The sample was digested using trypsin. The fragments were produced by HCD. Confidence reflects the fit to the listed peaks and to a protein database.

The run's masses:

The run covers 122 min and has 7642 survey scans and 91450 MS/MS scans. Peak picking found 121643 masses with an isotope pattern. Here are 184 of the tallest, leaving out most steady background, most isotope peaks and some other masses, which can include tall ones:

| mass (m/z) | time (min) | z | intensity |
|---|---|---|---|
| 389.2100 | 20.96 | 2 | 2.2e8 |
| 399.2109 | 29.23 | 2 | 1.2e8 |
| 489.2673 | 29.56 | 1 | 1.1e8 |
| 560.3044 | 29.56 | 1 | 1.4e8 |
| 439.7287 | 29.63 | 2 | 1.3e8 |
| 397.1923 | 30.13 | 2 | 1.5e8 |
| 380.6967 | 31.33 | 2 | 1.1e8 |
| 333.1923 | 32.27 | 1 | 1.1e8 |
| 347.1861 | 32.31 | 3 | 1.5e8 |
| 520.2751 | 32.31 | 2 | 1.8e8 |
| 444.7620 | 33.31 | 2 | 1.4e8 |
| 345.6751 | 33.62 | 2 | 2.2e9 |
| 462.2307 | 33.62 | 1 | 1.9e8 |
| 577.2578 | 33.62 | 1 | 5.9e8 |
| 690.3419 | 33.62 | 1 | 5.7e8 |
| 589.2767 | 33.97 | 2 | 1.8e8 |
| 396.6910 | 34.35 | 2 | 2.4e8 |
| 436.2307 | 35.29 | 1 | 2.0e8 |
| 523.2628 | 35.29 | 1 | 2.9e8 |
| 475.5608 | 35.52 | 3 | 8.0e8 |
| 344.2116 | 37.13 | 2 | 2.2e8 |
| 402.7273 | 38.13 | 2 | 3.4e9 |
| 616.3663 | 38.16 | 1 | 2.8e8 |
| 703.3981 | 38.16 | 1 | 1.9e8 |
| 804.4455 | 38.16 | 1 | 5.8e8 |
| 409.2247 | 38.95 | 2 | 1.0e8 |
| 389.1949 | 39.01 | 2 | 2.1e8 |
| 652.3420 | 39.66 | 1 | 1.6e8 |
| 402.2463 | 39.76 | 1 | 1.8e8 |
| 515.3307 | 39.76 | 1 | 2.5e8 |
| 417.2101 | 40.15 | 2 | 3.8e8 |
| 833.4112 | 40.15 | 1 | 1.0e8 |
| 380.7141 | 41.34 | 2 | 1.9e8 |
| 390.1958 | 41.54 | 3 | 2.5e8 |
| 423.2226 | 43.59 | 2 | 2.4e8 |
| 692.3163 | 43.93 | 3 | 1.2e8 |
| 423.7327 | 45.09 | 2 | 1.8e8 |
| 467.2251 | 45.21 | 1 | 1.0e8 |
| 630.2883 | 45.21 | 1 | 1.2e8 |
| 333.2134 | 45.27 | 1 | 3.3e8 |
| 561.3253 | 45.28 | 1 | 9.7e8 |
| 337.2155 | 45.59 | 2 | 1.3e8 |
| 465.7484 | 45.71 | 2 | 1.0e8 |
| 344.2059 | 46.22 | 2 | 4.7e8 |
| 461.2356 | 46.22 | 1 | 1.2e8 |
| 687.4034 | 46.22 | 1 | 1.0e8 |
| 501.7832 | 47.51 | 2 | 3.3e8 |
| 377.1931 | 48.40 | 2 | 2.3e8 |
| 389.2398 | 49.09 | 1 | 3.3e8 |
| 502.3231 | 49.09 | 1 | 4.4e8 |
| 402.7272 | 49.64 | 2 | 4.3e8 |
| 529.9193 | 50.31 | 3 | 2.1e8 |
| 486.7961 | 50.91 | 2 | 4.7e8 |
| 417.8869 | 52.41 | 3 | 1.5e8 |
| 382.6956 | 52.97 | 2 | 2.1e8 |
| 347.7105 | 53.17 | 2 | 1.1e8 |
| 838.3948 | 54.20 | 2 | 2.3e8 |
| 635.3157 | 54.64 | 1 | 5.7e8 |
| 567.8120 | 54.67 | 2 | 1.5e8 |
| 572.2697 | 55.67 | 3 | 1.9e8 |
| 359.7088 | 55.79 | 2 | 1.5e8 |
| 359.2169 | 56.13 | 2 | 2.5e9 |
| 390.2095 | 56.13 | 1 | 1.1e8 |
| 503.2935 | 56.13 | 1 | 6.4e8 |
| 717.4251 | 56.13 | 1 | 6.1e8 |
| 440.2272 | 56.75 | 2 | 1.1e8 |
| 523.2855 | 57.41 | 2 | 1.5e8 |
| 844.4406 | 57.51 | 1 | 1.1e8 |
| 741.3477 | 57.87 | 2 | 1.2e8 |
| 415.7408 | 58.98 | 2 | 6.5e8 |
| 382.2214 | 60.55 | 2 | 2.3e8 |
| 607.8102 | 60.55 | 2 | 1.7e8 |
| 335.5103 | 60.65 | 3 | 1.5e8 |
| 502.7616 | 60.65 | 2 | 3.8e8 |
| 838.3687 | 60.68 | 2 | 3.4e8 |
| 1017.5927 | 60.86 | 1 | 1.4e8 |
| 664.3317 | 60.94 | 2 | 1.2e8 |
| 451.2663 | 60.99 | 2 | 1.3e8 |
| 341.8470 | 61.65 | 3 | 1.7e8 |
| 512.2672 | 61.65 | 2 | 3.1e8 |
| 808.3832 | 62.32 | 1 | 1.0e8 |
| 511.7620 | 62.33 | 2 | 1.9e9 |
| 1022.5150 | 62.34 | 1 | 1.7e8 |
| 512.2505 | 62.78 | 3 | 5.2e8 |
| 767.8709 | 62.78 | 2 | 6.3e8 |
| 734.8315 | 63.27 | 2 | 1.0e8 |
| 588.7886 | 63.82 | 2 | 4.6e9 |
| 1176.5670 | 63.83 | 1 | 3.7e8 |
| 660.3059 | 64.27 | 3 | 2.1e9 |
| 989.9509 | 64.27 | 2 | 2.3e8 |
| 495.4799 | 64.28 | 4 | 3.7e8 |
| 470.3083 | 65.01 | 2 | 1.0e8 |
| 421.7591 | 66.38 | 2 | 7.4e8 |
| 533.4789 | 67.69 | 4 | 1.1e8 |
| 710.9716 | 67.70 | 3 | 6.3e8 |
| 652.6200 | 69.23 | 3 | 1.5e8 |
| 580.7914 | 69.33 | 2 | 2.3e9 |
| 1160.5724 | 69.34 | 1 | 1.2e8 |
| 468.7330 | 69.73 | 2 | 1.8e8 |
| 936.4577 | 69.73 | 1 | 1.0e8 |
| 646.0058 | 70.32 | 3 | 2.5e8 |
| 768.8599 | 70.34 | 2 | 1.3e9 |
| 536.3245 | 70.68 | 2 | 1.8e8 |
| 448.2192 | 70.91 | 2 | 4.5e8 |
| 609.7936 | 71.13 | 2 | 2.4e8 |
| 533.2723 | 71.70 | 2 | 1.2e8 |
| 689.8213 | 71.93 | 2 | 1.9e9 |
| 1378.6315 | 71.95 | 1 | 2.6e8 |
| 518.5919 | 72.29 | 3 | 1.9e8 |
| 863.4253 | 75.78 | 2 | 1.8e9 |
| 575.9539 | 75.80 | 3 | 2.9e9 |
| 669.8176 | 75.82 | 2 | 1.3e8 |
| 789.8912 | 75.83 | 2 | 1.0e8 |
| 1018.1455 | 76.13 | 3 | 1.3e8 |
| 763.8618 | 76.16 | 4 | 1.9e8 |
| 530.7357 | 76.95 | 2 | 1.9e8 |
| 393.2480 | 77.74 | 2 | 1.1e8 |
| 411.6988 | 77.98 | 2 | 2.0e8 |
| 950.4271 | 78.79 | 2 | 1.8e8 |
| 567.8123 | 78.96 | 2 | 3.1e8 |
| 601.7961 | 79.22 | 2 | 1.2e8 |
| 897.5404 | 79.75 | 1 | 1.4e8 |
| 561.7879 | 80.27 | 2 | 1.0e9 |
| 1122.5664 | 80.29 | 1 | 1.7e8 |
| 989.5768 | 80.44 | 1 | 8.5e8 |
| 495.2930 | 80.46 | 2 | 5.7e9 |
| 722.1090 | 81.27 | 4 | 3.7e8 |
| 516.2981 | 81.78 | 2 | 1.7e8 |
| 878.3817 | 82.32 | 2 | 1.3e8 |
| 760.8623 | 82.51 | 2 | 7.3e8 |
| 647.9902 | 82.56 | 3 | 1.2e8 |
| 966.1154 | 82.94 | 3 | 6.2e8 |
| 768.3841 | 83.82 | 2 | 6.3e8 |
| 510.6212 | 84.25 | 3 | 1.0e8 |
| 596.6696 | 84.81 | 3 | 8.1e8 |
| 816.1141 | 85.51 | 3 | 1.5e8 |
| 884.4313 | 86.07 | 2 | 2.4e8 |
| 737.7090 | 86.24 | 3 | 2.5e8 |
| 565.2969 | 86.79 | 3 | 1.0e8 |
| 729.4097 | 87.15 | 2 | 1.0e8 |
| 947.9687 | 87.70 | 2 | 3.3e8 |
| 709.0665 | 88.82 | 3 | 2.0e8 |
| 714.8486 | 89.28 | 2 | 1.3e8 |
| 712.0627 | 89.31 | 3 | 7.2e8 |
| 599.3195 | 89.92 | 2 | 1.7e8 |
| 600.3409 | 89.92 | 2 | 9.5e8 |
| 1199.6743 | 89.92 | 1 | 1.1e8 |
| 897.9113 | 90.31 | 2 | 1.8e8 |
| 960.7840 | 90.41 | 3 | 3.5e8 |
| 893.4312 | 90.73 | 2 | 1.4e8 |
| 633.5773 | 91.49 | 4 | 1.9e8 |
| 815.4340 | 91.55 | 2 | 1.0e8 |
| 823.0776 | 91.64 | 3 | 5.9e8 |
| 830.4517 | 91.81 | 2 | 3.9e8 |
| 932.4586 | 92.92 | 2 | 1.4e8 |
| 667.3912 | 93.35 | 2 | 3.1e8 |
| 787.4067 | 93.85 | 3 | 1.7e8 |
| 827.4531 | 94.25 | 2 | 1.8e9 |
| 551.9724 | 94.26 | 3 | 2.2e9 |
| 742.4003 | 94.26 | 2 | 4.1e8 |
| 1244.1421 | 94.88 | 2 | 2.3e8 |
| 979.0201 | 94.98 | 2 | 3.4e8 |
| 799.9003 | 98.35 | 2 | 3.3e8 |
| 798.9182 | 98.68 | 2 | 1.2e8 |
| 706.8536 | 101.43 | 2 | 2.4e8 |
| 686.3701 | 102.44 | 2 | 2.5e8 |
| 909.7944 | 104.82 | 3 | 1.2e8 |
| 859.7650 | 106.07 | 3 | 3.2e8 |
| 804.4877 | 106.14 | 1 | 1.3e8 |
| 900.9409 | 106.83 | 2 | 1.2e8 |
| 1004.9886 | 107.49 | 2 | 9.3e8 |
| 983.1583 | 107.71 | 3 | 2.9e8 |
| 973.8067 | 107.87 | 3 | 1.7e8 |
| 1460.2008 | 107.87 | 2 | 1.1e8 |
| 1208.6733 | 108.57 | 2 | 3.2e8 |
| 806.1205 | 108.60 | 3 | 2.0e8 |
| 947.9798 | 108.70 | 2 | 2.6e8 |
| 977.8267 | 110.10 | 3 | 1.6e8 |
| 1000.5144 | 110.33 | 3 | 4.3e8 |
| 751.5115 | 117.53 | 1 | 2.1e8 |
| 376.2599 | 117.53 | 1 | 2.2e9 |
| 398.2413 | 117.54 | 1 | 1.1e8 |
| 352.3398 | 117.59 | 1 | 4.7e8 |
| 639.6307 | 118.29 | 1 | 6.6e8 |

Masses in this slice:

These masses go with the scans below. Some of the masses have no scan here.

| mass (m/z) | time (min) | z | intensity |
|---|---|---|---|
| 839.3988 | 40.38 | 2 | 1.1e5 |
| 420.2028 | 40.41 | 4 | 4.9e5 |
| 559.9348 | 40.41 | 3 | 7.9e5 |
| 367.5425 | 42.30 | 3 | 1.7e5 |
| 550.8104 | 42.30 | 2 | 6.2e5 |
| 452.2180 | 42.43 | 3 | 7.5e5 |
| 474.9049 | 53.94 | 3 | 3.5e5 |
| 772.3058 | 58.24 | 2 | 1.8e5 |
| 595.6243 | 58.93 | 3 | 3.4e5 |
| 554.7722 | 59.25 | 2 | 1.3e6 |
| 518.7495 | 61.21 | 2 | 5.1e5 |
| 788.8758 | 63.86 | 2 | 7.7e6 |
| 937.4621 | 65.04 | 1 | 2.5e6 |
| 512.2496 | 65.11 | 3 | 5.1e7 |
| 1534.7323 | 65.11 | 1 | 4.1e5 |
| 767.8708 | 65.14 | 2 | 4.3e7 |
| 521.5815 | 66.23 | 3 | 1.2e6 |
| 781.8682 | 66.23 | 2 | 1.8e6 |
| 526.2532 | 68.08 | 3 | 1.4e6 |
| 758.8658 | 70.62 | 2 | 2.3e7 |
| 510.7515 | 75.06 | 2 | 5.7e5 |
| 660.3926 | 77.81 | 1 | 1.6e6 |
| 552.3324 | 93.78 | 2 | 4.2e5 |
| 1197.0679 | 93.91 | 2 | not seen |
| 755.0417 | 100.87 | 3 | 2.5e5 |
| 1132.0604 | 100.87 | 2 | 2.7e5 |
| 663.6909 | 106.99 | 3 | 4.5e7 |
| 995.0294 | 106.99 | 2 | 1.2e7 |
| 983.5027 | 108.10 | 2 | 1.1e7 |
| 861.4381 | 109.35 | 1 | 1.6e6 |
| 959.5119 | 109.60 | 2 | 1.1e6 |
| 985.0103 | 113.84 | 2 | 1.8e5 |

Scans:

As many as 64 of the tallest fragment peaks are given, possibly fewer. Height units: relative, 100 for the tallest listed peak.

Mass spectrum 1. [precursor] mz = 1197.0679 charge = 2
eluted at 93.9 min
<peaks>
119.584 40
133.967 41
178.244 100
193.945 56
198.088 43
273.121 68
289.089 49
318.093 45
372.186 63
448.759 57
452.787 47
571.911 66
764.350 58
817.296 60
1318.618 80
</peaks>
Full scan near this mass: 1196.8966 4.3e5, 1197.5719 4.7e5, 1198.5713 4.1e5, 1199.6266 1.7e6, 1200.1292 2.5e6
Top hit: GTNVLM[+15.9949]ADGSIEC[+71.0371]IENIEVGNK (60%)
Peak identities:
| m/z | ion |
|---|---|
| 1318.618 | y11 |
| 273.121 | b3 |
| 372.186 | b4 |

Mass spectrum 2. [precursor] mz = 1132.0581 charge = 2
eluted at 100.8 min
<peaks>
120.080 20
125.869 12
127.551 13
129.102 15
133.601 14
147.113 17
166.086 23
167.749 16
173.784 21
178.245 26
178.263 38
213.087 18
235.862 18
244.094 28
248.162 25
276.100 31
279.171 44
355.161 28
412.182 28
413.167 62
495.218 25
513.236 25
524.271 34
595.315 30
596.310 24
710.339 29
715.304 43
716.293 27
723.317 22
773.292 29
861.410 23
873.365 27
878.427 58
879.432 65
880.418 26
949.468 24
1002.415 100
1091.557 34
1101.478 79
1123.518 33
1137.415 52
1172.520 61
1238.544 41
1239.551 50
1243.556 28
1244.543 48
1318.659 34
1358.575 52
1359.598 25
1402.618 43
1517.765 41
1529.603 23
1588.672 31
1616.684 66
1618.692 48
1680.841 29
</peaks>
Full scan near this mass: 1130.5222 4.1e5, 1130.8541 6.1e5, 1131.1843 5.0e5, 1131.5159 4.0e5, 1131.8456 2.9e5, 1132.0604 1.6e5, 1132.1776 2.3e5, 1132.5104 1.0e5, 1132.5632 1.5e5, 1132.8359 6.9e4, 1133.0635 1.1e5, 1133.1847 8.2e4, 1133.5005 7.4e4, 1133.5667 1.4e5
Top hit: PDEAVAYGAAVQAAILTGDESSK (90%)
Peak identities:
| m/z | ion |
|---|---|
| 147.113 | y1 |
| 723.317 | y7 |
| 949.468 | y9 |
| 1091.557 | y11 |
| 1517.765 | y16 |
| 1680.841 | y17 |
| 213.087 | b2 |
| 413.167 | b4 |
| 129.102 | y1-H2O |

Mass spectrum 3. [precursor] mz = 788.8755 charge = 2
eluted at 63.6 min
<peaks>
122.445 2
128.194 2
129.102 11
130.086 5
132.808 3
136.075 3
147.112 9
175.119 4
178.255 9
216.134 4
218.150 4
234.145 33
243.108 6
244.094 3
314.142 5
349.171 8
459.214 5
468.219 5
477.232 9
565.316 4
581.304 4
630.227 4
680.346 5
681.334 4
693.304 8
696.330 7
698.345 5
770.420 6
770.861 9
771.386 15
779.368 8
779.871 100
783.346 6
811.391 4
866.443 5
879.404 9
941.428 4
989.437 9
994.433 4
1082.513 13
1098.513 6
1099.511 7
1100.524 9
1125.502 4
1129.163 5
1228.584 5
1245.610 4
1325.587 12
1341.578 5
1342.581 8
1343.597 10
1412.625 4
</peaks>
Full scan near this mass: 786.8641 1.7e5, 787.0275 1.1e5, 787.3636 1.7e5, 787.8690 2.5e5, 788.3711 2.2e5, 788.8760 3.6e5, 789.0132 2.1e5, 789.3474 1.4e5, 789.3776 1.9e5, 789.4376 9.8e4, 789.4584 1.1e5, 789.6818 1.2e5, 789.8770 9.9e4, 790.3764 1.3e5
Top hit: [+42.0106]-RDGVLDSVTDQDSK (85%)
Peak identities:
| m/z | ion |
|---|---|
| 147.112 | y1 |
| 234.145 | y2 |
| 349.171 | y3 |
| 477.232 | y4 |
| 693.304 | y6 |
| 879.404 | y8 |
| 994.433 | y9 |
| 314.142 | b2 |
| 698.345 | b6 |
| 1100.524 | b10 |
| 1228.584 | b11 |
| 1343.597 | b12 |
| 129.102 | y1-H2O |
| 130.086 | y1-NH3 |
| 216.134 | y2-H2O |
| 459.214 | y4-H2O |
| 1245.610 | y12-H2O |
| 565.316 | b5-H2O |
| 866.443 | b8-H2O |
| 1082.513 | b10-H2O |
| 1325.587 | b12-H2O |
| 1412.625 | b13-H2O |
| 779.871 | p-H2O++ |
| 244.094 | int. DQ |

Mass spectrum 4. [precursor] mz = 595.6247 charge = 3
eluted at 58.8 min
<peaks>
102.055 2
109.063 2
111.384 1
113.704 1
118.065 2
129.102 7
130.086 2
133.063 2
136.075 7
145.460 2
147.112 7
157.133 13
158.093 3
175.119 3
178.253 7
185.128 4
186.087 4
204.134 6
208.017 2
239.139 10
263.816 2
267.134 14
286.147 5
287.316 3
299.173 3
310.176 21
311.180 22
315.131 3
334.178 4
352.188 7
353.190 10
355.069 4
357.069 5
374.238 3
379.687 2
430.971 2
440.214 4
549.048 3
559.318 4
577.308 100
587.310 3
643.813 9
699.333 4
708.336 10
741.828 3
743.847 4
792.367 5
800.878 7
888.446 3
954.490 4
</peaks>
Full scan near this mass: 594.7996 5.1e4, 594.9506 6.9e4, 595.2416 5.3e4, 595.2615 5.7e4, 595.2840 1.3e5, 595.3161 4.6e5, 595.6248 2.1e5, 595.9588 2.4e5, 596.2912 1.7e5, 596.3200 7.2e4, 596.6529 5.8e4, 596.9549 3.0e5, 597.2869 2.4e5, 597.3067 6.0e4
Top hit: ALNAEGTC[+71.0371]TGEHGVGIGK (90%)
Peak identities:
| m/z | ion |
|---|---|
| 147.112 | y1 |
| 204.134 | y2 |
| 374.238 | y4 |
| 954.490 | y10 |
| 643.813 | y13++ |
| 708.336 | y14++ |
| 743.847 | y15++ |
| 800.878 | y16++ |
| 185.128 | b2 |
| 299.173 | b3 |
| 129.102 | y1-H2O |
| 130.086 | y1-NH3 |
| 699.333 | y14-H2O++ |
| 792.367 | y16-NH3++ |
| 157.133 | a2 |
| 315.131 | int. NAE |
| 102.055 | Imm-E |

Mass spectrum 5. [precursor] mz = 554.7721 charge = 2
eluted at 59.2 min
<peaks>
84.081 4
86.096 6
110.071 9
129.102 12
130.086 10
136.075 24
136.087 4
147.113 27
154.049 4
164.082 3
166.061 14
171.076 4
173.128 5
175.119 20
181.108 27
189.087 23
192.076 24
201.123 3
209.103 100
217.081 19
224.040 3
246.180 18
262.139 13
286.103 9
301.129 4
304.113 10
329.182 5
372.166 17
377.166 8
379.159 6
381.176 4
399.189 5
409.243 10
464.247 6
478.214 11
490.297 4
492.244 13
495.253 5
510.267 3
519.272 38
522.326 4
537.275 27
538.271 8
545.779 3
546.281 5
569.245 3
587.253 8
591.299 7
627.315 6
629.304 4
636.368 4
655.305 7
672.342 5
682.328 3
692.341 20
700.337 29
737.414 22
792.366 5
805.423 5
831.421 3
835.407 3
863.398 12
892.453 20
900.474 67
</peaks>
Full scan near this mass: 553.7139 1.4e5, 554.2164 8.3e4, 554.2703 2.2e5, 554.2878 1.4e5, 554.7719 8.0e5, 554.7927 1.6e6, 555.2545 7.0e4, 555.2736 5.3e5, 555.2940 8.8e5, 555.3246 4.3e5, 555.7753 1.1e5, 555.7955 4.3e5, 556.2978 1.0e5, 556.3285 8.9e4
Top hit: SESITITN[+0.9840]DK (99%)
Peak identities:
| m/z | ion |
|---|---|
| 147.113 | y1 |
| 262.139 | y2 |
| 377.166 | y3 |
| 478.214 | y4 |
| 591.299 | y5 |
| 692.341 | y6 |
| 805.423 | y7 |
| 892.453 | y8 |
| 217.081 | b2 |
| 304.113 | b3 |
| 129.102 | y1-H2O |
| 130.086 | y1-NH3 |
| 286.103 | b3-H2O |
| 399.189 | b4-H2O |
| 189.087 | a2 |
| 84.081 | Imm-K-NH3 |
| 86.096 | Imm-L/I |

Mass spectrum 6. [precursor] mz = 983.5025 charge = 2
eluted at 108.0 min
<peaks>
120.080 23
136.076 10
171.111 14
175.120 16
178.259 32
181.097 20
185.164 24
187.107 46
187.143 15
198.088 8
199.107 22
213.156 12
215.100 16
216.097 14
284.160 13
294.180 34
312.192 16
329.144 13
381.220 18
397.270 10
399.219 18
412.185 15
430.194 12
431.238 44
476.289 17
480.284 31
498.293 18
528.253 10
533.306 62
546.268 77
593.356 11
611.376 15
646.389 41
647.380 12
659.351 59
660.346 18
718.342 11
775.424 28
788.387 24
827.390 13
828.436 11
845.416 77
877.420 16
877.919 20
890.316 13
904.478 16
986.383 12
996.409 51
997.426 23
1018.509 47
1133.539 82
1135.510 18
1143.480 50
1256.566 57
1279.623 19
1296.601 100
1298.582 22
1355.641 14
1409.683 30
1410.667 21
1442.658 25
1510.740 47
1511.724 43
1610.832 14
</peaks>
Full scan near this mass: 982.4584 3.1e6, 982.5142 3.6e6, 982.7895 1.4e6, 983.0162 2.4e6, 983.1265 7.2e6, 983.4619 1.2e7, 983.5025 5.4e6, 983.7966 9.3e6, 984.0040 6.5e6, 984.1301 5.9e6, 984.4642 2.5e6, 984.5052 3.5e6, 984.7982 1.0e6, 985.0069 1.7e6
Top hit: VLPTLSVLFC[+47.9847]GEIDHFK (40%)
Peak identities:
| m/z | ion |
|---|---|
| 294.180 | y2 |
| 431.238 | y3 |
| 546.268 | y4 |
| 659.351 | y5 |
| 788.387 | y6 |
| 845.416 | y7 |
| 996.409 | y8 |
| 1143.480 | y9 |
| 1256.566 | y10 |
| 1355.641 | y11 |
| 1442.658 | y12 |
| 877.420 | y15++ |
| 213.156 | b2 |
| 611.376 | b6 |
| 528.253 | y4-H2O |
| 827.390 | y7-H2O |
| 593.356 | b6-H2O |
| 185.164 | a2 |
| 312.192 | int. LPT |
| 498.293 | int. PTLSV |
| 120.080 | Imm-F |
| 877.919 | y15++ 13C |

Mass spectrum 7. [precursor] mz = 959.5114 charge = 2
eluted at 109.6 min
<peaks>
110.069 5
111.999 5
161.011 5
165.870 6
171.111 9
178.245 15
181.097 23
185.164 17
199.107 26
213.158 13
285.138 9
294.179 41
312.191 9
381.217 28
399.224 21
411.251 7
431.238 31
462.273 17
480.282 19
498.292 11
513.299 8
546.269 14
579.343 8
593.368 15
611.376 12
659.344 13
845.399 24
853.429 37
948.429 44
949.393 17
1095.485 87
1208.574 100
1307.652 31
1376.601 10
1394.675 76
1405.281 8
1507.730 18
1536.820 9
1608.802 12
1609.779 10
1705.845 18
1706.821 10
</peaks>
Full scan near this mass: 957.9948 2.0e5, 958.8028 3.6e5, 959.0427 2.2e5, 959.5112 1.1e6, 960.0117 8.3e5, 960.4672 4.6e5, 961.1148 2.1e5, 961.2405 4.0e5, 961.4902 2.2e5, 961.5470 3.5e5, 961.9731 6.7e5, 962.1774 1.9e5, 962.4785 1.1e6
Top hit: VLPTLSVLFCGEIDHFK (90%)
Peak identities:
| m/z | ion |
|---|---|
| 294.179 | y2 |
| 431.238 | y3 |
| 546.269 | y4 |
| 659.344 | y5 |
| 845.399 | y7 |
| 948.429 | y8 |
| 1095.485 | y9 |
| 1208.574 | y10 |
| 1307.652 | y11 |
| 1394.675 | y12 |
| 1507.730 | y13 |
| 1608.802 | y14 |
| 1705.845 | y15 |
| 853.429 | y15++ |
| 213.158 | b2 |
| 411.251 | b4 |
| 611.376 | b6 |
| 593.368 | b6-H2O |
| 185.164 | a2 |
| 171.111 | int. PT-CO |
| 181.097 | int. PT-H2O |
| 199.107 | int. PT |
| 312.191 | int. LPT |
| 399.224 | int. PTLS |
| 498.292 | int. PTLSV |
| 110.069 | Imm-H |

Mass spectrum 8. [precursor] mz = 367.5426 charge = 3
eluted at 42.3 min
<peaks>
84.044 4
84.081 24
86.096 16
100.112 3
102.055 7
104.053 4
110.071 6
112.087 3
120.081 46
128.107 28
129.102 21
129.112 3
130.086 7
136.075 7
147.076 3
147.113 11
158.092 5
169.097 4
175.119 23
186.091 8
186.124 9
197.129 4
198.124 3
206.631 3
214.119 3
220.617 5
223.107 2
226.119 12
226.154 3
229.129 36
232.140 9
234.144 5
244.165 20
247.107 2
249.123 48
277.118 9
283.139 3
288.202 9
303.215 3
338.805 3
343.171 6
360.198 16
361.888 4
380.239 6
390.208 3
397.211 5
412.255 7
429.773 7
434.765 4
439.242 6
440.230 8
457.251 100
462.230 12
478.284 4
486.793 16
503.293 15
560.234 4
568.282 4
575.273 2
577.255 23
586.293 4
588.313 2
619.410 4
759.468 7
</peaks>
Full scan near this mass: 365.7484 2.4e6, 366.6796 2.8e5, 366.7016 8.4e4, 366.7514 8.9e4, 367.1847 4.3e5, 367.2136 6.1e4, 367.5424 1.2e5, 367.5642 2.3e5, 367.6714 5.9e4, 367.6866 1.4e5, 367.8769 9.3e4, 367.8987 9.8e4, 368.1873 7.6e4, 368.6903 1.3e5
Top hit: KVTQMTPAPK (90%)
Peak identities:
| m/z | ion |
|---|---|
| 147.113 | y1 |
| 244.165 | y2 |
| 412.255 | y4 |
| 206.631 | y4++ |
| 588.313 | b5 |
| 129.102 | y1-H2O |
| 130.086 | y1-NH3 |
| 226.154 | y2-H2O |
| 84.044 | Imm-Q-NH3 |
| 84.081 | Imm-K-NH3 |
| 104.053 | Imm-M |

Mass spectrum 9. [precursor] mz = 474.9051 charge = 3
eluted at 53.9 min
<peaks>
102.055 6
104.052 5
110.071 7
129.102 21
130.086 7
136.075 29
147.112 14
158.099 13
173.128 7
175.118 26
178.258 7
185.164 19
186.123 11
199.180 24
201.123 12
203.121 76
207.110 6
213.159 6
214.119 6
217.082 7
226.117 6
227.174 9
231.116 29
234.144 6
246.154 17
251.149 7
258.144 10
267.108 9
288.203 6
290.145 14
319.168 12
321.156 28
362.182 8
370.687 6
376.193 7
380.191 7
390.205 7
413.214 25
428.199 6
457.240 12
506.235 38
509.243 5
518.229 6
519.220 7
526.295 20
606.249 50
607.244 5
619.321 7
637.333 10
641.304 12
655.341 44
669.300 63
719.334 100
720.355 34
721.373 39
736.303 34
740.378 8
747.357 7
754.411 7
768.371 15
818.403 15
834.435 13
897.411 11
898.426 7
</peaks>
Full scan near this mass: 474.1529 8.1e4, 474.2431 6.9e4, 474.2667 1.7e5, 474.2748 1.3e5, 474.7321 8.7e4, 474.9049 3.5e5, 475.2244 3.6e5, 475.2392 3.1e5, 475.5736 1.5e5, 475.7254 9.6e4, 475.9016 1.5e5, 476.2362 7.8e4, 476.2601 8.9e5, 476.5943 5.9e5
Top hit: YRGEYVEIHEK (99%)
Peak identities:
| m/z | ion |
|---|---|
| 147.112 | y1 |
| 413.214 | y3 |
| 207.110 | y3++ |
| 526.295 | y4 |
| 655.341 | y5 |
| 754.411 | y6 |
| 506.235 | b4 |
| 669.300 | b5 |
| 768.371 | b6 |
| 897.411 | b7 |
| 129.102 | y1-H2O |
| 130.086 | y1-NH3 |
| 258.144 | y2-H2O |
| 637.333 | y5-H2O |
| 319.168 | y5-H2O++ |
| 641.304 | a5 |
| 362.182 | int. EIH-H2O |
| 380.191 | int. EIH |
| 102.055 | Imm-E |
| 110.071 | Imm-H |
| 136.075 | Imm-Y |

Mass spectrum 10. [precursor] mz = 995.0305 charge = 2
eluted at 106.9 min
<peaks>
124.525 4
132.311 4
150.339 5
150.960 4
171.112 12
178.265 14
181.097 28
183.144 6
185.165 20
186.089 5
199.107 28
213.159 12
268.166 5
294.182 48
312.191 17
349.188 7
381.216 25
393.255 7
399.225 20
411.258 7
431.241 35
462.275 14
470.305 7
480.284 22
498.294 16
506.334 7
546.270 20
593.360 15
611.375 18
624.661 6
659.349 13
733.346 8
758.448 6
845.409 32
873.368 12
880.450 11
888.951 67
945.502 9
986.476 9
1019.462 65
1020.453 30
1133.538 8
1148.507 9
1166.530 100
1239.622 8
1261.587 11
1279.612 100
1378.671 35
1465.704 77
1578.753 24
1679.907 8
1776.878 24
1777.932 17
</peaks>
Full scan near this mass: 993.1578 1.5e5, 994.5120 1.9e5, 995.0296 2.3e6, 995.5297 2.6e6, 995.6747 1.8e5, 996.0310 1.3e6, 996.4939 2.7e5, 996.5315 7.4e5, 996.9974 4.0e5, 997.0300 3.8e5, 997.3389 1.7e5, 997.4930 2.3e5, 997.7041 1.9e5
Compared with scan 7, this peptide measures about 71.04 Da heavier. The peaks in common include that scan's b2, b4, b6, y2, y3, y4, y5 and y7. Shifted by that mass: scan 7's y8 to 1019.462, y9 to 1166.530, y10 to 1279.612, y11 to 1378.671, y12 to 1465.704.
Top hit: VLPTLSVLFC[+71.0371]GEIDHFK (90%)
Peak identities:
| m/z | ion |
|---|---|
| 294.182 | y2 |
| 431.241 | y3 |
| 546.270 | y4 |
| 659.349 | y5 |
| 845.409 | y7 |
| 1019.462 | y8 |
| 1166.530 | y9 |
| 1279.612 | y10 |
| 1378.671 | y11 |
| 1465.704 | y12 |
| 733.346 | y12++ |
| 1776.878 | y15 |
| 888.951 | y15++ |
| 945.502 | y16++ |
| 213.159 | b2 |
| 411.258 | b4 |
| 611.375 | b6 |
| 1148.507 | y9-H2O |
| 1261.587 | y10-H2O |
| 880.450 | y15-NH3++ |
| 393.255 | b4-H2O |
| 506.334 | b5-H2O |
| 593.360 | b6-H2O |
| 185.165 | a2 |
| 171.112 | int. PT-CO |
| 181.097 | int. PT-H2O |
| 199.107 | int. PT |
| 312.191 | int. LPT |
| 399.225 | int. PTLS |
| 498.294 | int. PTLSV |

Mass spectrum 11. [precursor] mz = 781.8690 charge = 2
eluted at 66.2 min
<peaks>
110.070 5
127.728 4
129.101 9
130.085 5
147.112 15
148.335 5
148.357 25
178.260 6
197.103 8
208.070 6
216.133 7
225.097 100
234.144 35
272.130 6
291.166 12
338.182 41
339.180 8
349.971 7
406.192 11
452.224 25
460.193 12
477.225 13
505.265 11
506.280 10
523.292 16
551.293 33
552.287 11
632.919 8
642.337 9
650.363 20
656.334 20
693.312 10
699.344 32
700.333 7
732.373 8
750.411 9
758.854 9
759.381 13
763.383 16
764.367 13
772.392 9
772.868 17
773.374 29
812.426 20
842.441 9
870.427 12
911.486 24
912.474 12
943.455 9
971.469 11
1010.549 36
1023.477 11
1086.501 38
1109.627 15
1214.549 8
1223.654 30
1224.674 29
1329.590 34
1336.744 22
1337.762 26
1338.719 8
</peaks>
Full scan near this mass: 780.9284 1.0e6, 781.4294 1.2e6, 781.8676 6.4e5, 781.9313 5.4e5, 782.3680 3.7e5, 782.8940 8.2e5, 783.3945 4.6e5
Compared with scan 3, this peptide measures about 14.01 Da lighter. The peaks in common include that scan's y1, y2, y4 and y6. Moved by the same mass: scan 3's b10 to 1086.501, b11 to 1214.549, b12 to 1329.590.
Top hit: RDGVLDS[+27.9949]VTDQDSK (85%)
Peak identities:
| m/z | ion |
|---|---|
| 147.112 | y1 |
| 234.144 | y2 |
| 477.225 | y4 |
| 693.312 | y6 |
| 272.130 | b2 |
| 656.334 | b6 |
| 870.427 | b8 |
| 971.469 | b9 |
| 1086.501 | b10 |
| 1214.549 | b11 |
| 1329.590 | b12 |
| 129.101 | y1-H2O |
| 130.085 | y1-NH3 |
| 216.133 | y2-H2O |
| 460.193 | y4-NH3 |
| 523.292 | b5-H2O |
| 772.868 | p-H2O++ |
| 773.374 | p-H2O++ 13C |

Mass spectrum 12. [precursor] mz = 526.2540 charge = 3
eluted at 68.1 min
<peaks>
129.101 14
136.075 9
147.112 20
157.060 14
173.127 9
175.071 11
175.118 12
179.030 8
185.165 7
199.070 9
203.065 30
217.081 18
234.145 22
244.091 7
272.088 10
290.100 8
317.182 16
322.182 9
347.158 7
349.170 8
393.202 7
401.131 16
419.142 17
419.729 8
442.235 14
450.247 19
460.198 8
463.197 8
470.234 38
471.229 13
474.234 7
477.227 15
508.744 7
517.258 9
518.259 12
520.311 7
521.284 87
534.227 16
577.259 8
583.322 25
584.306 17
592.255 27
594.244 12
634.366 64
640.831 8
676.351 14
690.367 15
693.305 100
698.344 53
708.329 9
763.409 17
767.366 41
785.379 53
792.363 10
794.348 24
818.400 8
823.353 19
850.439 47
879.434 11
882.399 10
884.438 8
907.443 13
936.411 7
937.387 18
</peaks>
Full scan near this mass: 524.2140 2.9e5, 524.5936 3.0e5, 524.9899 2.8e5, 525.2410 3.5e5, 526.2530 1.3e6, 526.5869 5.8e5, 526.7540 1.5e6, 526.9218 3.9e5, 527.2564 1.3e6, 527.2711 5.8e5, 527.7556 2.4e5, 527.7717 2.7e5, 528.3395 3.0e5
Same neutral mass as scan 3, at another charge, but 4 min later. The peaks in common include that scan's b6, y1, y2, y3, y4 and y6.
Top hit: [+42.0106]-RDGVLDSVTDQDSK (70%)
Peak identities:
| m/z | ion |
|---|---|
| 147.112 | y1 |
| 234.145 | y2 |
| 349.170 | y3 |
| 477.227 | y4 |
| 592.255 | y5 |
| 693.305 | y6 |
| 347.158 | y6++ |
| 792.363 | y7 |
| 470.234 | b4 |
| 583.322 | b5 |
| 698.344 | b6 |
| 785.379 | b7 |
| 884.438 | b8 |
| 129.101 | y1-H2O |
| 460.198 | y4-NH3 |
| 767.366 | b7-H2O |

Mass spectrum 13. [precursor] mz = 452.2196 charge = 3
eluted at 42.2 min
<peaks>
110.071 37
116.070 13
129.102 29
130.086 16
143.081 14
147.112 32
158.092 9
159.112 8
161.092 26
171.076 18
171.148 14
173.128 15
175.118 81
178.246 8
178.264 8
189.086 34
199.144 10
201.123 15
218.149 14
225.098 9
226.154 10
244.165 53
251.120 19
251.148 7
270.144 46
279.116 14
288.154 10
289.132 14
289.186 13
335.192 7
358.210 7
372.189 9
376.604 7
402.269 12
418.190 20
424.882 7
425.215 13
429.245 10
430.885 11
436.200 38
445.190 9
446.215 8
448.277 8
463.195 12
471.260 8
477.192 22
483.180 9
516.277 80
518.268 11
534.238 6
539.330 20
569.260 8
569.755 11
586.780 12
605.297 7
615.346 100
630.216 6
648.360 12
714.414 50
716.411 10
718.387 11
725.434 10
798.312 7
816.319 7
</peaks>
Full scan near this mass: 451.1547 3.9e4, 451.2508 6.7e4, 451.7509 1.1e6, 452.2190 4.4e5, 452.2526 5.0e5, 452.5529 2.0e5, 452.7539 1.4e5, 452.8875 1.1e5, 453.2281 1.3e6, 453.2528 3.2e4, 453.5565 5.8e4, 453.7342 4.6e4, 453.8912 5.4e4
Top hit: HSEEM[+15.9949]SVHIAAK (99%)
Peak identities:
| m/z | ion |
|---|---|
| 147.112 | y1 |
| 218.149 | y2 |
| 289.186 | y3 |
| 402.269 | y4 |
| 539.330 | y5 |
| 725.434 | y7 |
| 225.098 | b2 |
| 483.180 | b4 |
| 630.216 | b5 |
| 816.319 | b7 |
| 477.192 | b8++ |
| 569.260 | b10++ |
| 129.102 | y1-H2O |
| 130.086 | y1-NH3 |
| 201.123 | y2-NH3 |
| 798.312 | b7-H2O |
| 430.885 | p-CH4SO+++ |
| 446.215 | p-H2O+++ |
| 110.071 | Imm-H |
Apparently also in the isolation window: STVVSANPK, charge 2, m/z 451.75; its peaks: b2 189.086, y2 244.165, b3 288.154, y3 358.210, y4 429.245, y5 516.277, y6 615.346, y7 714.414

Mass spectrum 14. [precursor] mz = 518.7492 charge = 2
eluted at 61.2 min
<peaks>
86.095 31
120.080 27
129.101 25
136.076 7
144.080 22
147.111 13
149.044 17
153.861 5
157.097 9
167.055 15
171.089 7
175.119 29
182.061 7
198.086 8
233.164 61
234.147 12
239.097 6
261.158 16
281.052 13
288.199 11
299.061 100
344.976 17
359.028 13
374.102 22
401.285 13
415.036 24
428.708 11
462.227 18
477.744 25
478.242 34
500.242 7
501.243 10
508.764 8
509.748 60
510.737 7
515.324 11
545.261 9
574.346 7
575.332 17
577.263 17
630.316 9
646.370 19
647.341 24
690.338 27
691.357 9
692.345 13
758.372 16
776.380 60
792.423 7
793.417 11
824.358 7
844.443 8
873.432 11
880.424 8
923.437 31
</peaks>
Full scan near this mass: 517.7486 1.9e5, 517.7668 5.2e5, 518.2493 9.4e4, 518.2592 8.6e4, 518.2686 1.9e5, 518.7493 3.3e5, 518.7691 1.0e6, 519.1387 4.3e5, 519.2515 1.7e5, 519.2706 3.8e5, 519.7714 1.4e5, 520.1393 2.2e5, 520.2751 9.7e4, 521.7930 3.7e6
Top hit: QDM[+15.9949]AC[+71.0371]LIR (90%)
Peak identities:
| m/z | ion |
|---|---|
| 175.119 | y1 |
| 288.199 | y2 |
| 401.285 | y3 |
| 575.332 | y4 |
| 646.370 | y5 |
| 776.380 | y6-NH3 |
| 374.102 | b3-NH3 |
| 509.748 | p-H2O++ |
| 86.095 | Imm-L/I |

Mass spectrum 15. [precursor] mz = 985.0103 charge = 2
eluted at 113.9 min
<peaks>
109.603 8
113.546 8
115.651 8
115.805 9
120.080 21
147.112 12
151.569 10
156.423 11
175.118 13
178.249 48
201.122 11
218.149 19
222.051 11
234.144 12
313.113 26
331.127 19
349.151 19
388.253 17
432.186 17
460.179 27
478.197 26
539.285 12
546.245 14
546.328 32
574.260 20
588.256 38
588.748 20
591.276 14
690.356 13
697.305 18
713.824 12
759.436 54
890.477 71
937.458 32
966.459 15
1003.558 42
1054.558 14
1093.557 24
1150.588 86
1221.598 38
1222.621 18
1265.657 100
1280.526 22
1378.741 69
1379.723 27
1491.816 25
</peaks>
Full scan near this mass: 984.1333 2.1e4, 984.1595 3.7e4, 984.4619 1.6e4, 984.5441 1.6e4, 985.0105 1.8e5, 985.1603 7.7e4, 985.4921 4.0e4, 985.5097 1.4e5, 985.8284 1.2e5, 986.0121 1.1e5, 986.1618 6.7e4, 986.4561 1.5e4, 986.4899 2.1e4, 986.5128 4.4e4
Top hit: ESNFLIDFLMGGVSAAVAK (99%)
Peak identities:
| m/z | ion |
|---|---|
| 147.112 | y1 |
| 218.149 | y2 |
| 388.253 | y4 |
| 546.328 | y6 |
| 759.436 | y9 |
| 890.477 | y10 |
| 1003.558 | y11 |
| 1265.657 | y13 |
| 1378.741 | y14 |
| 1491.816 | y15 |
| 331.127 | b3 |
| 478.197 | b4 |
| 591.276 | b5 |
| 966.459 | b8 |
| 201.122 | y2-NH3 |
| 313.113 | b3-H2O |
| 460.179 | b4-H2O |
| 574.260 | b5-NH3 |
| 349.151 | int. SNF |
| 120.080 | Imm-F |

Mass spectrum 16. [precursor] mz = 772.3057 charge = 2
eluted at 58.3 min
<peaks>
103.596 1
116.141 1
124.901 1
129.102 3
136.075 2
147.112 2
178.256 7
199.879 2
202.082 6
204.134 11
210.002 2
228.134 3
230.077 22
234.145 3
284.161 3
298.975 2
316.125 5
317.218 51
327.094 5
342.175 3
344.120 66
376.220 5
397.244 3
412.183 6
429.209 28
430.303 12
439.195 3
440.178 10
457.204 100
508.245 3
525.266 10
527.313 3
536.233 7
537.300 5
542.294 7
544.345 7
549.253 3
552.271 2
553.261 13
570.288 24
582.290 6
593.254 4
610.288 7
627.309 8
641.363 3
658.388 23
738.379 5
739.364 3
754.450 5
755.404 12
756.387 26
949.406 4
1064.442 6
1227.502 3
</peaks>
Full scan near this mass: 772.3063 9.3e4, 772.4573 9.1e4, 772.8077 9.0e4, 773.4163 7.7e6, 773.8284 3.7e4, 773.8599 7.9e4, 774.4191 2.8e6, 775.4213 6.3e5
Top hit: NSDYDDDGIDAESK (90%)
Peak identities:
| m/z | ion |
|---|---|
| 147.112 | y1 |
| 234.145 | y2 |
| 549.253 | y5 |
| 949.406 | y9 |
| 1064.442 | y10 |
| 1227.502 | y11 |
| 202.082 | b2 |
| 129.102 | y1-H2O |
| 136.075 | Imm-Y |

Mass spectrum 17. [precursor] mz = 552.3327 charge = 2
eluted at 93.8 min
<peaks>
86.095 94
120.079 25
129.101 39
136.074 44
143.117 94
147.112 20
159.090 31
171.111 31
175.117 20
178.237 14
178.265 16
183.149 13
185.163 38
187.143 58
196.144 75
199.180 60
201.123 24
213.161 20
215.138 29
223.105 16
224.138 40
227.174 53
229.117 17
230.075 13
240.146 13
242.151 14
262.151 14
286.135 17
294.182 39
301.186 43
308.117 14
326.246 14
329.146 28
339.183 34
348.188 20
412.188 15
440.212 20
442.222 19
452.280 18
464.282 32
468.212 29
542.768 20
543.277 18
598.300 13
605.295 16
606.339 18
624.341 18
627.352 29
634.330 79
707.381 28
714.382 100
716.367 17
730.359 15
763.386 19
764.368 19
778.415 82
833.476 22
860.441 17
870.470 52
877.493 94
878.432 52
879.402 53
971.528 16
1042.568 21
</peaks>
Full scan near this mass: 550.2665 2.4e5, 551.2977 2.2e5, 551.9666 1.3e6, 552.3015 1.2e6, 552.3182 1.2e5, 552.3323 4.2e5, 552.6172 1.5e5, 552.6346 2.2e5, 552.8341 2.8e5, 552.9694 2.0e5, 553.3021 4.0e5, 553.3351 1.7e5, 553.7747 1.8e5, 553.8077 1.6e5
Top hit: ILVATNLFGR (75%)
Peak identities:
| m/z | ion |
|---|---|
| 175.117 | y1 |
| 606.339 | y5 |
| 707.381 | y6 |
| 778.415 | y7 |
| 877.493 | y8 |
| 227.174 | b2 |
| 326.246 | b3 |
| 199.180 | a2 |
| 86.095 | Imm-L/I |
| 120.079 | Imm-F |

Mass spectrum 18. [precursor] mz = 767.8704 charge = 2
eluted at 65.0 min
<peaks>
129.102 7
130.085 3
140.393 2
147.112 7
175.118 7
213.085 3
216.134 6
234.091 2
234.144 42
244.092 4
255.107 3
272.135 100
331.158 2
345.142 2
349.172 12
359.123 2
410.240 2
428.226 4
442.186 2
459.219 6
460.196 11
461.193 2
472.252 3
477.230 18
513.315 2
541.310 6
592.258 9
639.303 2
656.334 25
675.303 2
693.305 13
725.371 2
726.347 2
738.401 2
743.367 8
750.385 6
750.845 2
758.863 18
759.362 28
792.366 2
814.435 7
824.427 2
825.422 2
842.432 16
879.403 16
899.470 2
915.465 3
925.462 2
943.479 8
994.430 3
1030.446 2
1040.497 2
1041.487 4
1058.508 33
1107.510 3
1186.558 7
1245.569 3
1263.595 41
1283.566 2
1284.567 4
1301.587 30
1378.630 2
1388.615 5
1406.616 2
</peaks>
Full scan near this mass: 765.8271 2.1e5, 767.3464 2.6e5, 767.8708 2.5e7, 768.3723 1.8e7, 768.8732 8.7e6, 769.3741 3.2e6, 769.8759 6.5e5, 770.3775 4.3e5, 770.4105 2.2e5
Against scan 11, this peptide measures about 28.00 Da lighter. Recurring here: scan 11's b2, b6, y1, y2, y4 and y6. Moved by the same mass: that scan's b8 to 842.432, b9 to 943.479, b10 to 1058.508, b11 to 1186.558, b12 to 1301.587.
Top hit: RDGVLDSVTDQDSK (99%)
Peak identities:
| m/z | ion |
|---|---|
| 147.112 | y1 |
| 234.144 | y2 |
| 349.172 | y3 |
| 477.230 | y4 |
| 592.258 | y5 |
| 693.305 | y6 |
| 792.366 | y7 |
| 879.403 | y8 |
| 994.430 | y9 |
| 1107.510 | y10 |
| 1263.595 | y12 |
| 1378.630 | y13 |
| 272.135 | b2 |
| 428.226 | b4 |
| 541.310 | b5 |
| 656.334 | b6 |
| 743.367 | b7 |
| 842.432 | b8 |
| 943.479 | b9 |
| 472.252 | b9++ |
| 1058.508 | b10 |
| 1186.558 | b11 |
| 1301.587 | b12 |
| 1388.615 | b13 |
| 129.102 | y1-H2O |
| 130.085 | y1-NH3 |
| 216.134 | y2-H2O |
| 331.158 | y3-H2O |
| 459.219 | y4-H2O |
| 460.196 | y4-NH3 |
| 675.303 | y6-H2O |
| 255.107 | b2-NH3 |
| 639.303 | b6-NH3 |
| 726.347 | b7-NH3 |
| 824.427 | b8-H2O |
| 825.422 | b8-NH3 |
| 925.462 | b9-H2O |
| 1040.497 | b10-H2O |
| 1041.487 | b10-NH3 |
| 1283.566 | b12-H2O |
| 1284.567 | b12-NH3 |
| 513.315 | a5 |
| 814.435 | a8 |
| 758.863 | p-H2O++ |
| 759.362 | p-NH3++ |
| 244.092 | int. DQ |
| 345.142 | int. TDQ |

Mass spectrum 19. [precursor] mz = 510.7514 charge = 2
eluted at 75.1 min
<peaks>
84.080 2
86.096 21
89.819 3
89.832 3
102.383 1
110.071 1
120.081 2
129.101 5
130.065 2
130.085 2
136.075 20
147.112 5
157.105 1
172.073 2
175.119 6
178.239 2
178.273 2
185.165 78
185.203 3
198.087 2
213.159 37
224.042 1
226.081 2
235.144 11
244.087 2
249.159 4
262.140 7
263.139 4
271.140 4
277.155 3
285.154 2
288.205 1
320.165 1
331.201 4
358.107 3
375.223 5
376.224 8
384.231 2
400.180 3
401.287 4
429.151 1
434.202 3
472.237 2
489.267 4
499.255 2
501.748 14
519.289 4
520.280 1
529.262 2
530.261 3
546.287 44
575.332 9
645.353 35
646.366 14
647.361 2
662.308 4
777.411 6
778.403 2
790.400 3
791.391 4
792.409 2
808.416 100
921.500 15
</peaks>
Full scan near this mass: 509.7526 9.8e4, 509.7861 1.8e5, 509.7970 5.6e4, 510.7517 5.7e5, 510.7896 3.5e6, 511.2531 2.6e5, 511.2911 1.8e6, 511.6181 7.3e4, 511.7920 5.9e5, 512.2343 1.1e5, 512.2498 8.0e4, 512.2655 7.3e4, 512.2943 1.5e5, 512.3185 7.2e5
Against scan 14, this peptide measures about 16.00 Da lighter. The peaks in common include that scan's y1, y2, y3, y4 and y5.
Top hit: QDMAC[+71.0371]LIR (90%)
Peak identities:
| m/z | ion |
|---|---|
| 175.119 | y1 |
| 288.205 | y2 |
| 401.287 | y3 |
| 575.332 | y4 |
| 646.366 | y5 |
| 777.411 | y6 |
| 226.081 | b2-H2O |
| 358.107 | b3-NH3 |
| 501.748 | p-H2O++ |
| 86.096 | Imm-L/I |

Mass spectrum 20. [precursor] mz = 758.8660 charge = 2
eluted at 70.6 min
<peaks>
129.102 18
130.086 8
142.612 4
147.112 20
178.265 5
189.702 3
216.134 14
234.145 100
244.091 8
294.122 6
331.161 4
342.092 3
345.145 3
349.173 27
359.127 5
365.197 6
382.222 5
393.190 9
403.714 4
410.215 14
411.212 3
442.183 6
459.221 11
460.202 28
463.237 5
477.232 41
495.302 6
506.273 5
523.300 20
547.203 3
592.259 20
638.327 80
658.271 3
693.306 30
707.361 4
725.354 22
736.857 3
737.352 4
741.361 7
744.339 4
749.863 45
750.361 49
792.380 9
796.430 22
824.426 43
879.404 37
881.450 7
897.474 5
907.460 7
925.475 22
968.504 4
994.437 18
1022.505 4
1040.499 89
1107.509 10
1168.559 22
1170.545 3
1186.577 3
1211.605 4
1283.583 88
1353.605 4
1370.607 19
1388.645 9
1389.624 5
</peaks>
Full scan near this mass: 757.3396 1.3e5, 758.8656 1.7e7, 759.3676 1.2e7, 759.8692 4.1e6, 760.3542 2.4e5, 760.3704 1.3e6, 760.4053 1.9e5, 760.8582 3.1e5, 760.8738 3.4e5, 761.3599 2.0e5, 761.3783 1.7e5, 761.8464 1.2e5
Relative to scan 18, this peptide measures about 18.01 Da lighter. Recurring here: that scan's y3, y4, y5, y6, y7, y8, y9 and y10. Moved by the same mass: that scan's b4 to 410.215, b5 to 523.300, b6 to 638.327, b7 to 725.354, b8 to 824.426.
Top hit: RD[-18.0106]GVLDSVTDQDSK (85%)
Peak identities:
| m/z | ion |
|---|---|
| 147.112 | y1 |
| 234.145 | y2 |
| 349.173 | y3 |
| 477.232 | y4 |
| 592.259 | y5 |
| 693.306 | y6 |
| 792.380 | y7 |
| 879.404 | y8 |
| 994.437 | y9 |
| 1107.509 | y10 |
| 410.215 | b4 |
| 523.300 | b5 |
| 638.327 | b6 |
| 725.354 | b7 |
| 824.426 | b8 |
| 925.475 | b9 |
| 463.237 | b9++ |
| 1040.499 | b10 |
| 1168.559 | b11 |
| 1283.583 | b12 |
| 1370.607 | b13 |
| 129.102 | y1-H2O |
| 130.086 | y1-NH3 |
| 216.134 | y2-H2O |
| 331.161 | y3-H2O |
| 459.221 | y4-H2O |
| 460.202 | y4-NH3 |
| 294.122 | b3-NH3 |
| 393.190 | b4-NH3 |
| 506.273 | b5-NH3 |
| 403.714 | b8-H2O++ |
| 907.460 | b9-H2O |
| 1022.505 | b10-H2O |
| 1353.605 | b13-NH3 |
| 382.222 | a4 |
| 495.302 | a5 |
| 796.430 | a8 |
| 897.474 | a9 |
| 749.863 | p-H2O++ |
| 750.361 | p-NH3++ |
| 244.091 | int. DQ |

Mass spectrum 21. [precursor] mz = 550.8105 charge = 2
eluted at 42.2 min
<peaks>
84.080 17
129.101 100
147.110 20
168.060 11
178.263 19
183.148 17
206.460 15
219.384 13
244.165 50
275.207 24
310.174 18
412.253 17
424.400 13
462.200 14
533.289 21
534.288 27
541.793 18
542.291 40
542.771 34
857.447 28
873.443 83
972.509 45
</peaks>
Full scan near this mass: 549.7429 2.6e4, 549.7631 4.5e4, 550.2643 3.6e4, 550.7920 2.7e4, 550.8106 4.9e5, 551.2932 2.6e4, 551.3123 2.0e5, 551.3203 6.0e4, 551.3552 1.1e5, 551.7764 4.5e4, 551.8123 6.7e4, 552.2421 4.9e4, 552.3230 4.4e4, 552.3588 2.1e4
The same neutral mass as scan 8, in a different charge state and at about the same time. The peaks in common include scan 8's y1, y2 and y4.
Top hit: KVTQMTPAPK (99%)
Peak identities:
| m/z | ion |
|---|---|
| 147.110 | y1 |
| 244.165 | y2 |
| 412.253 | y4 |
| 873.443 | y8 |
| 972.509 | y9 |
| 857.447 | b8 |
| 129.101 | y1-H2O |
| 542.291 | p-NH3++ |
| 462.200 | int. TQMT |
| 84.080 | Imm-K-NH3 |

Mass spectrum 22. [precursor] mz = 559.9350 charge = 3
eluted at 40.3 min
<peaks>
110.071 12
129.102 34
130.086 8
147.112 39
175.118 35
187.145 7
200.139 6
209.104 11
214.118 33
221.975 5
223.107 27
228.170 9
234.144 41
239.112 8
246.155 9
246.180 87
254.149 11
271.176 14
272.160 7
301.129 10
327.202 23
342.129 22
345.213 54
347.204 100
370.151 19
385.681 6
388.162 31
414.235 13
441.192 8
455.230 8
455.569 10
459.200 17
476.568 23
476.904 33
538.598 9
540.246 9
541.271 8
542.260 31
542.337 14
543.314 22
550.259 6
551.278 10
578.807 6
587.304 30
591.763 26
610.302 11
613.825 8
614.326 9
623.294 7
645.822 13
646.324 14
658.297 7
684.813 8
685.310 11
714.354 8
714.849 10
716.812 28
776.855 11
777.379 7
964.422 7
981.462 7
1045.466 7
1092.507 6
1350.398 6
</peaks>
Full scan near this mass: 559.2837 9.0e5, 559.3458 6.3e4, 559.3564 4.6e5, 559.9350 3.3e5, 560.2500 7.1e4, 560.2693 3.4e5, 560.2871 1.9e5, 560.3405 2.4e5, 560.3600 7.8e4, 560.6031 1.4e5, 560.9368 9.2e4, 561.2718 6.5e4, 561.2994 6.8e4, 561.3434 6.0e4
Top hit: SYHAASQM[+15.9949]AKPEDVK (90%)
Peak identities:
| m/z | ion |
|---|---|
| 147.112 | y1 |
| 246.180 | y2 |
| 587.304 | y5 |
| 610.302 | y11++ |
| 645.822 | y12++ |
| 714.354 | y13++ |
| 476.568 | y13+++ |
| 388.162 | b3 |
| 459.200 | b4 |
| 716.812 | b13++ |
| 129.102 | y1-H2O |
| 130.086 | y1-NH3 |
| 228.170 | y2-H2O |
| 613.825 | y12-CH4SO++ |
| 370.151 | b3-H2O |
| 441.192 | b4-H2O |
| 223.107 | a2 |
| 342.129 | int. PED |
| 110.071 | Imm-H |
| 476.904 | y13+++ 13C |
| 614.326 | y12-CH4SO++ 13C |
| 646.324 | y12++ 13C |
| 714.849 | y13++ 13C |

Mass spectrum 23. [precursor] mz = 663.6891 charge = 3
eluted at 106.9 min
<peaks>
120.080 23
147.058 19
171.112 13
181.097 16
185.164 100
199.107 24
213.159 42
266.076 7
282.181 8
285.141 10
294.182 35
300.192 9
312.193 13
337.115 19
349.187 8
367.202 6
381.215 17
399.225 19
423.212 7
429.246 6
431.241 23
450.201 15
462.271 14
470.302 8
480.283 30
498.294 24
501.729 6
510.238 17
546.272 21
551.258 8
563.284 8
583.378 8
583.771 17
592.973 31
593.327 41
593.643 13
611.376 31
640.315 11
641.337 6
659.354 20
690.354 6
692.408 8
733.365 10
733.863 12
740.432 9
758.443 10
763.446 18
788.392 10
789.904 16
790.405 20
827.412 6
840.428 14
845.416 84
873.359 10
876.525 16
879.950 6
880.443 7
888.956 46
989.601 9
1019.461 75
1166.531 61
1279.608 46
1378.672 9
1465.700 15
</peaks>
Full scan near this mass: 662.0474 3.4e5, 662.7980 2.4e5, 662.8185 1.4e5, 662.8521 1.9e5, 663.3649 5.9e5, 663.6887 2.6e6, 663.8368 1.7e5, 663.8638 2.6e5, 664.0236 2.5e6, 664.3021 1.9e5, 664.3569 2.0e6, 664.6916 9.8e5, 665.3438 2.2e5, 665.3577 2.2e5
The same neutral mass as scan 10, at another charge and at about the same time. Recurring here: that scan's y5, y7, y8, y9, y10, y11, y12 and y15++.
Top hit: VLPTLSVLFC[+71.0371]GEIDHFK (90%)
Peak identities:
| m/z | ion |
|---|---|
| 294.182 | y2 |
| 431.241 | y3 |
| 546.272 | y4 |
| 659.354 | y5 |
| 788.392 | y6 |
| 845.416 | y7 |
| 423.212 | y7++ |
| 1019.461 | y8 |
| 510.238 | y8++ |
| 1166.531 | y9 |
| 583.771 | y9++ |
| 1279.608 | y10 |
| 640.315 | y10++ |
| 1378.672 | y11 |
| 1465.700 | y12 |
| 733.365 | y12++ |
| 789.904 | y13++ |
| 840.428 | y14++ |
| 888.956 | y15++ |
| 592.973 | y15+++ |
| 213.159 | b2 |
| 611.376 | b6 |
| 641.337 | y5-H2O |
| 827.412 | y7-H2O |
| 501.729 | y8-NH3++ |
| 879.950 | y15-H2O++ |
| 880.443 | y15-NH3++ |
| 185.164 | a2 |
| 583.378 | a6 |
| 171.112 | int. PT-CO |
| 181.097 | int. PT-H2O |
| 199.107 | int. PT |
| 282.181 | int. LSV-H2O |
| 300.192 | int. LSV |
| 312.193 | int. LPT |
| 399.225 | int. PTLS |
| 498.294 | int. PTLSV |
| 120.080 | Imm-F |
| 733.863 | y12++ 13C |
| 790.405 | y13++ 13C |

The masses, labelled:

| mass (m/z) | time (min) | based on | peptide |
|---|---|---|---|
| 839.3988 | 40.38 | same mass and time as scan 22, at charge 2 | SYHAASQM[+15.9949]AKPEDVK |
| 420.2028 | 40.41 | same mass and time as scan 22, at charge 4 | SYHAASQM[+15.9949]AKPEDVK |
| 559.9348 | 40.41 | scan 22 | SYHAASQM[+15.9949]AKPEDVK |
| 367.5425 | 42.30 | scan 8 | KVTQMTPAPK |
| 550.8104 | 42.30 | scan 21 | KVTQMTPAPK |
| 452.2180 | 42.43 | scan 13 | HSEEM[+15.9949]SVHIAAK |
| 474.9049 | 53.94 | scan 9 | YRGEYVEIHEK |
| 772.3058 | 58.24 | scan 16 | NSDYDDDGIDAESK |
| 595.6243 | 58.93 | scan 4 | ALNAEGTC[+71.0371]TGEHGVGIGK |
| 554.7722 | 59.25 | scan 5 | SESITITN[+0.9840]DK |
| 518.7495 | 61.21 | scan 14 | QDM[+15.9949]AC[+71.0371]LIR |
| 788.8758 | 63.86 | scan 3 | [+42.0106]-RDGVLDSVTDQDSK |
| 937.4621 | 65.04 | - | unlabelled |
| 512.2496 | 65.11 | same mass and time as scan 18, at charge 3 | RDGVLDSVTDQDSK |
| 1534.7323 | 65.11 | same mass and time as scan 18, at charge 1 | RDGVLDSVTDQDSK |
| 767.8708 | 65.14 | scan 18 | RDGVLDSVTDQDSK |
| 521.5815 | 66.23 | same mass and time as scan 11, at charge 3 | RDGVLDS[+27.9949]VTDQDSK |
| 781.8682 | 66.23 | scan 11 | RDGVLDS[+27.9949]VTDQDSK |
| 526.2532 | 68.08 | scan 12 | [+42.0106]-RDGVLDSVTDQDSK (uncertain) |
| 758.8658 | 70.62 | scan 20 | RD[-18.0106]GVLDSVTDQDSK |
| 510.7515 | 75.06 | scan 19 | QDMAC[+71.0371]LIR |
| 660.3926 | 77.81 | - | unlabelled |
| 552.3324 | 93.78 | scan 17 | ILVATNLFGR (uncertain) |
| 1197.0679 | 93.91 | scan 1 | GTNVLM[+15.9949]ADGSIEC[+71.0371]IENIEVGNK (uncertain) |
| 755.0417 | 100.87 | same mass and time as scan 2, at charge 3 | PDEAVAYGAAVQAAILTGDESSK |
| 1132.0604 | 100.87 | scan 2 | PDEAVAYGAAVQAAILTGDESSK |
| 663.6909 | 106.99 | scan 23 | VLPTLSVLFC[+71.0371]GEIDHFK |
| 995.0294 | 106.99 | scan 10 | VLPTLSVLFC[+71.0371]GEIDHFK |
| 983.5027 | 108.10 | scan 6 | VLPTLSVLFC[+47.9847]GEIDHFK (only a guess) |
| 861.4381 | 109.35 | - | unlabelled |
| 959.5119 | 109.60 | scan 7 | VLPTLSVLFCGEIDHFK |
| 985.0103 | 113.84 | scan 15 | ESNFLIDFLMGGVSAAVAK |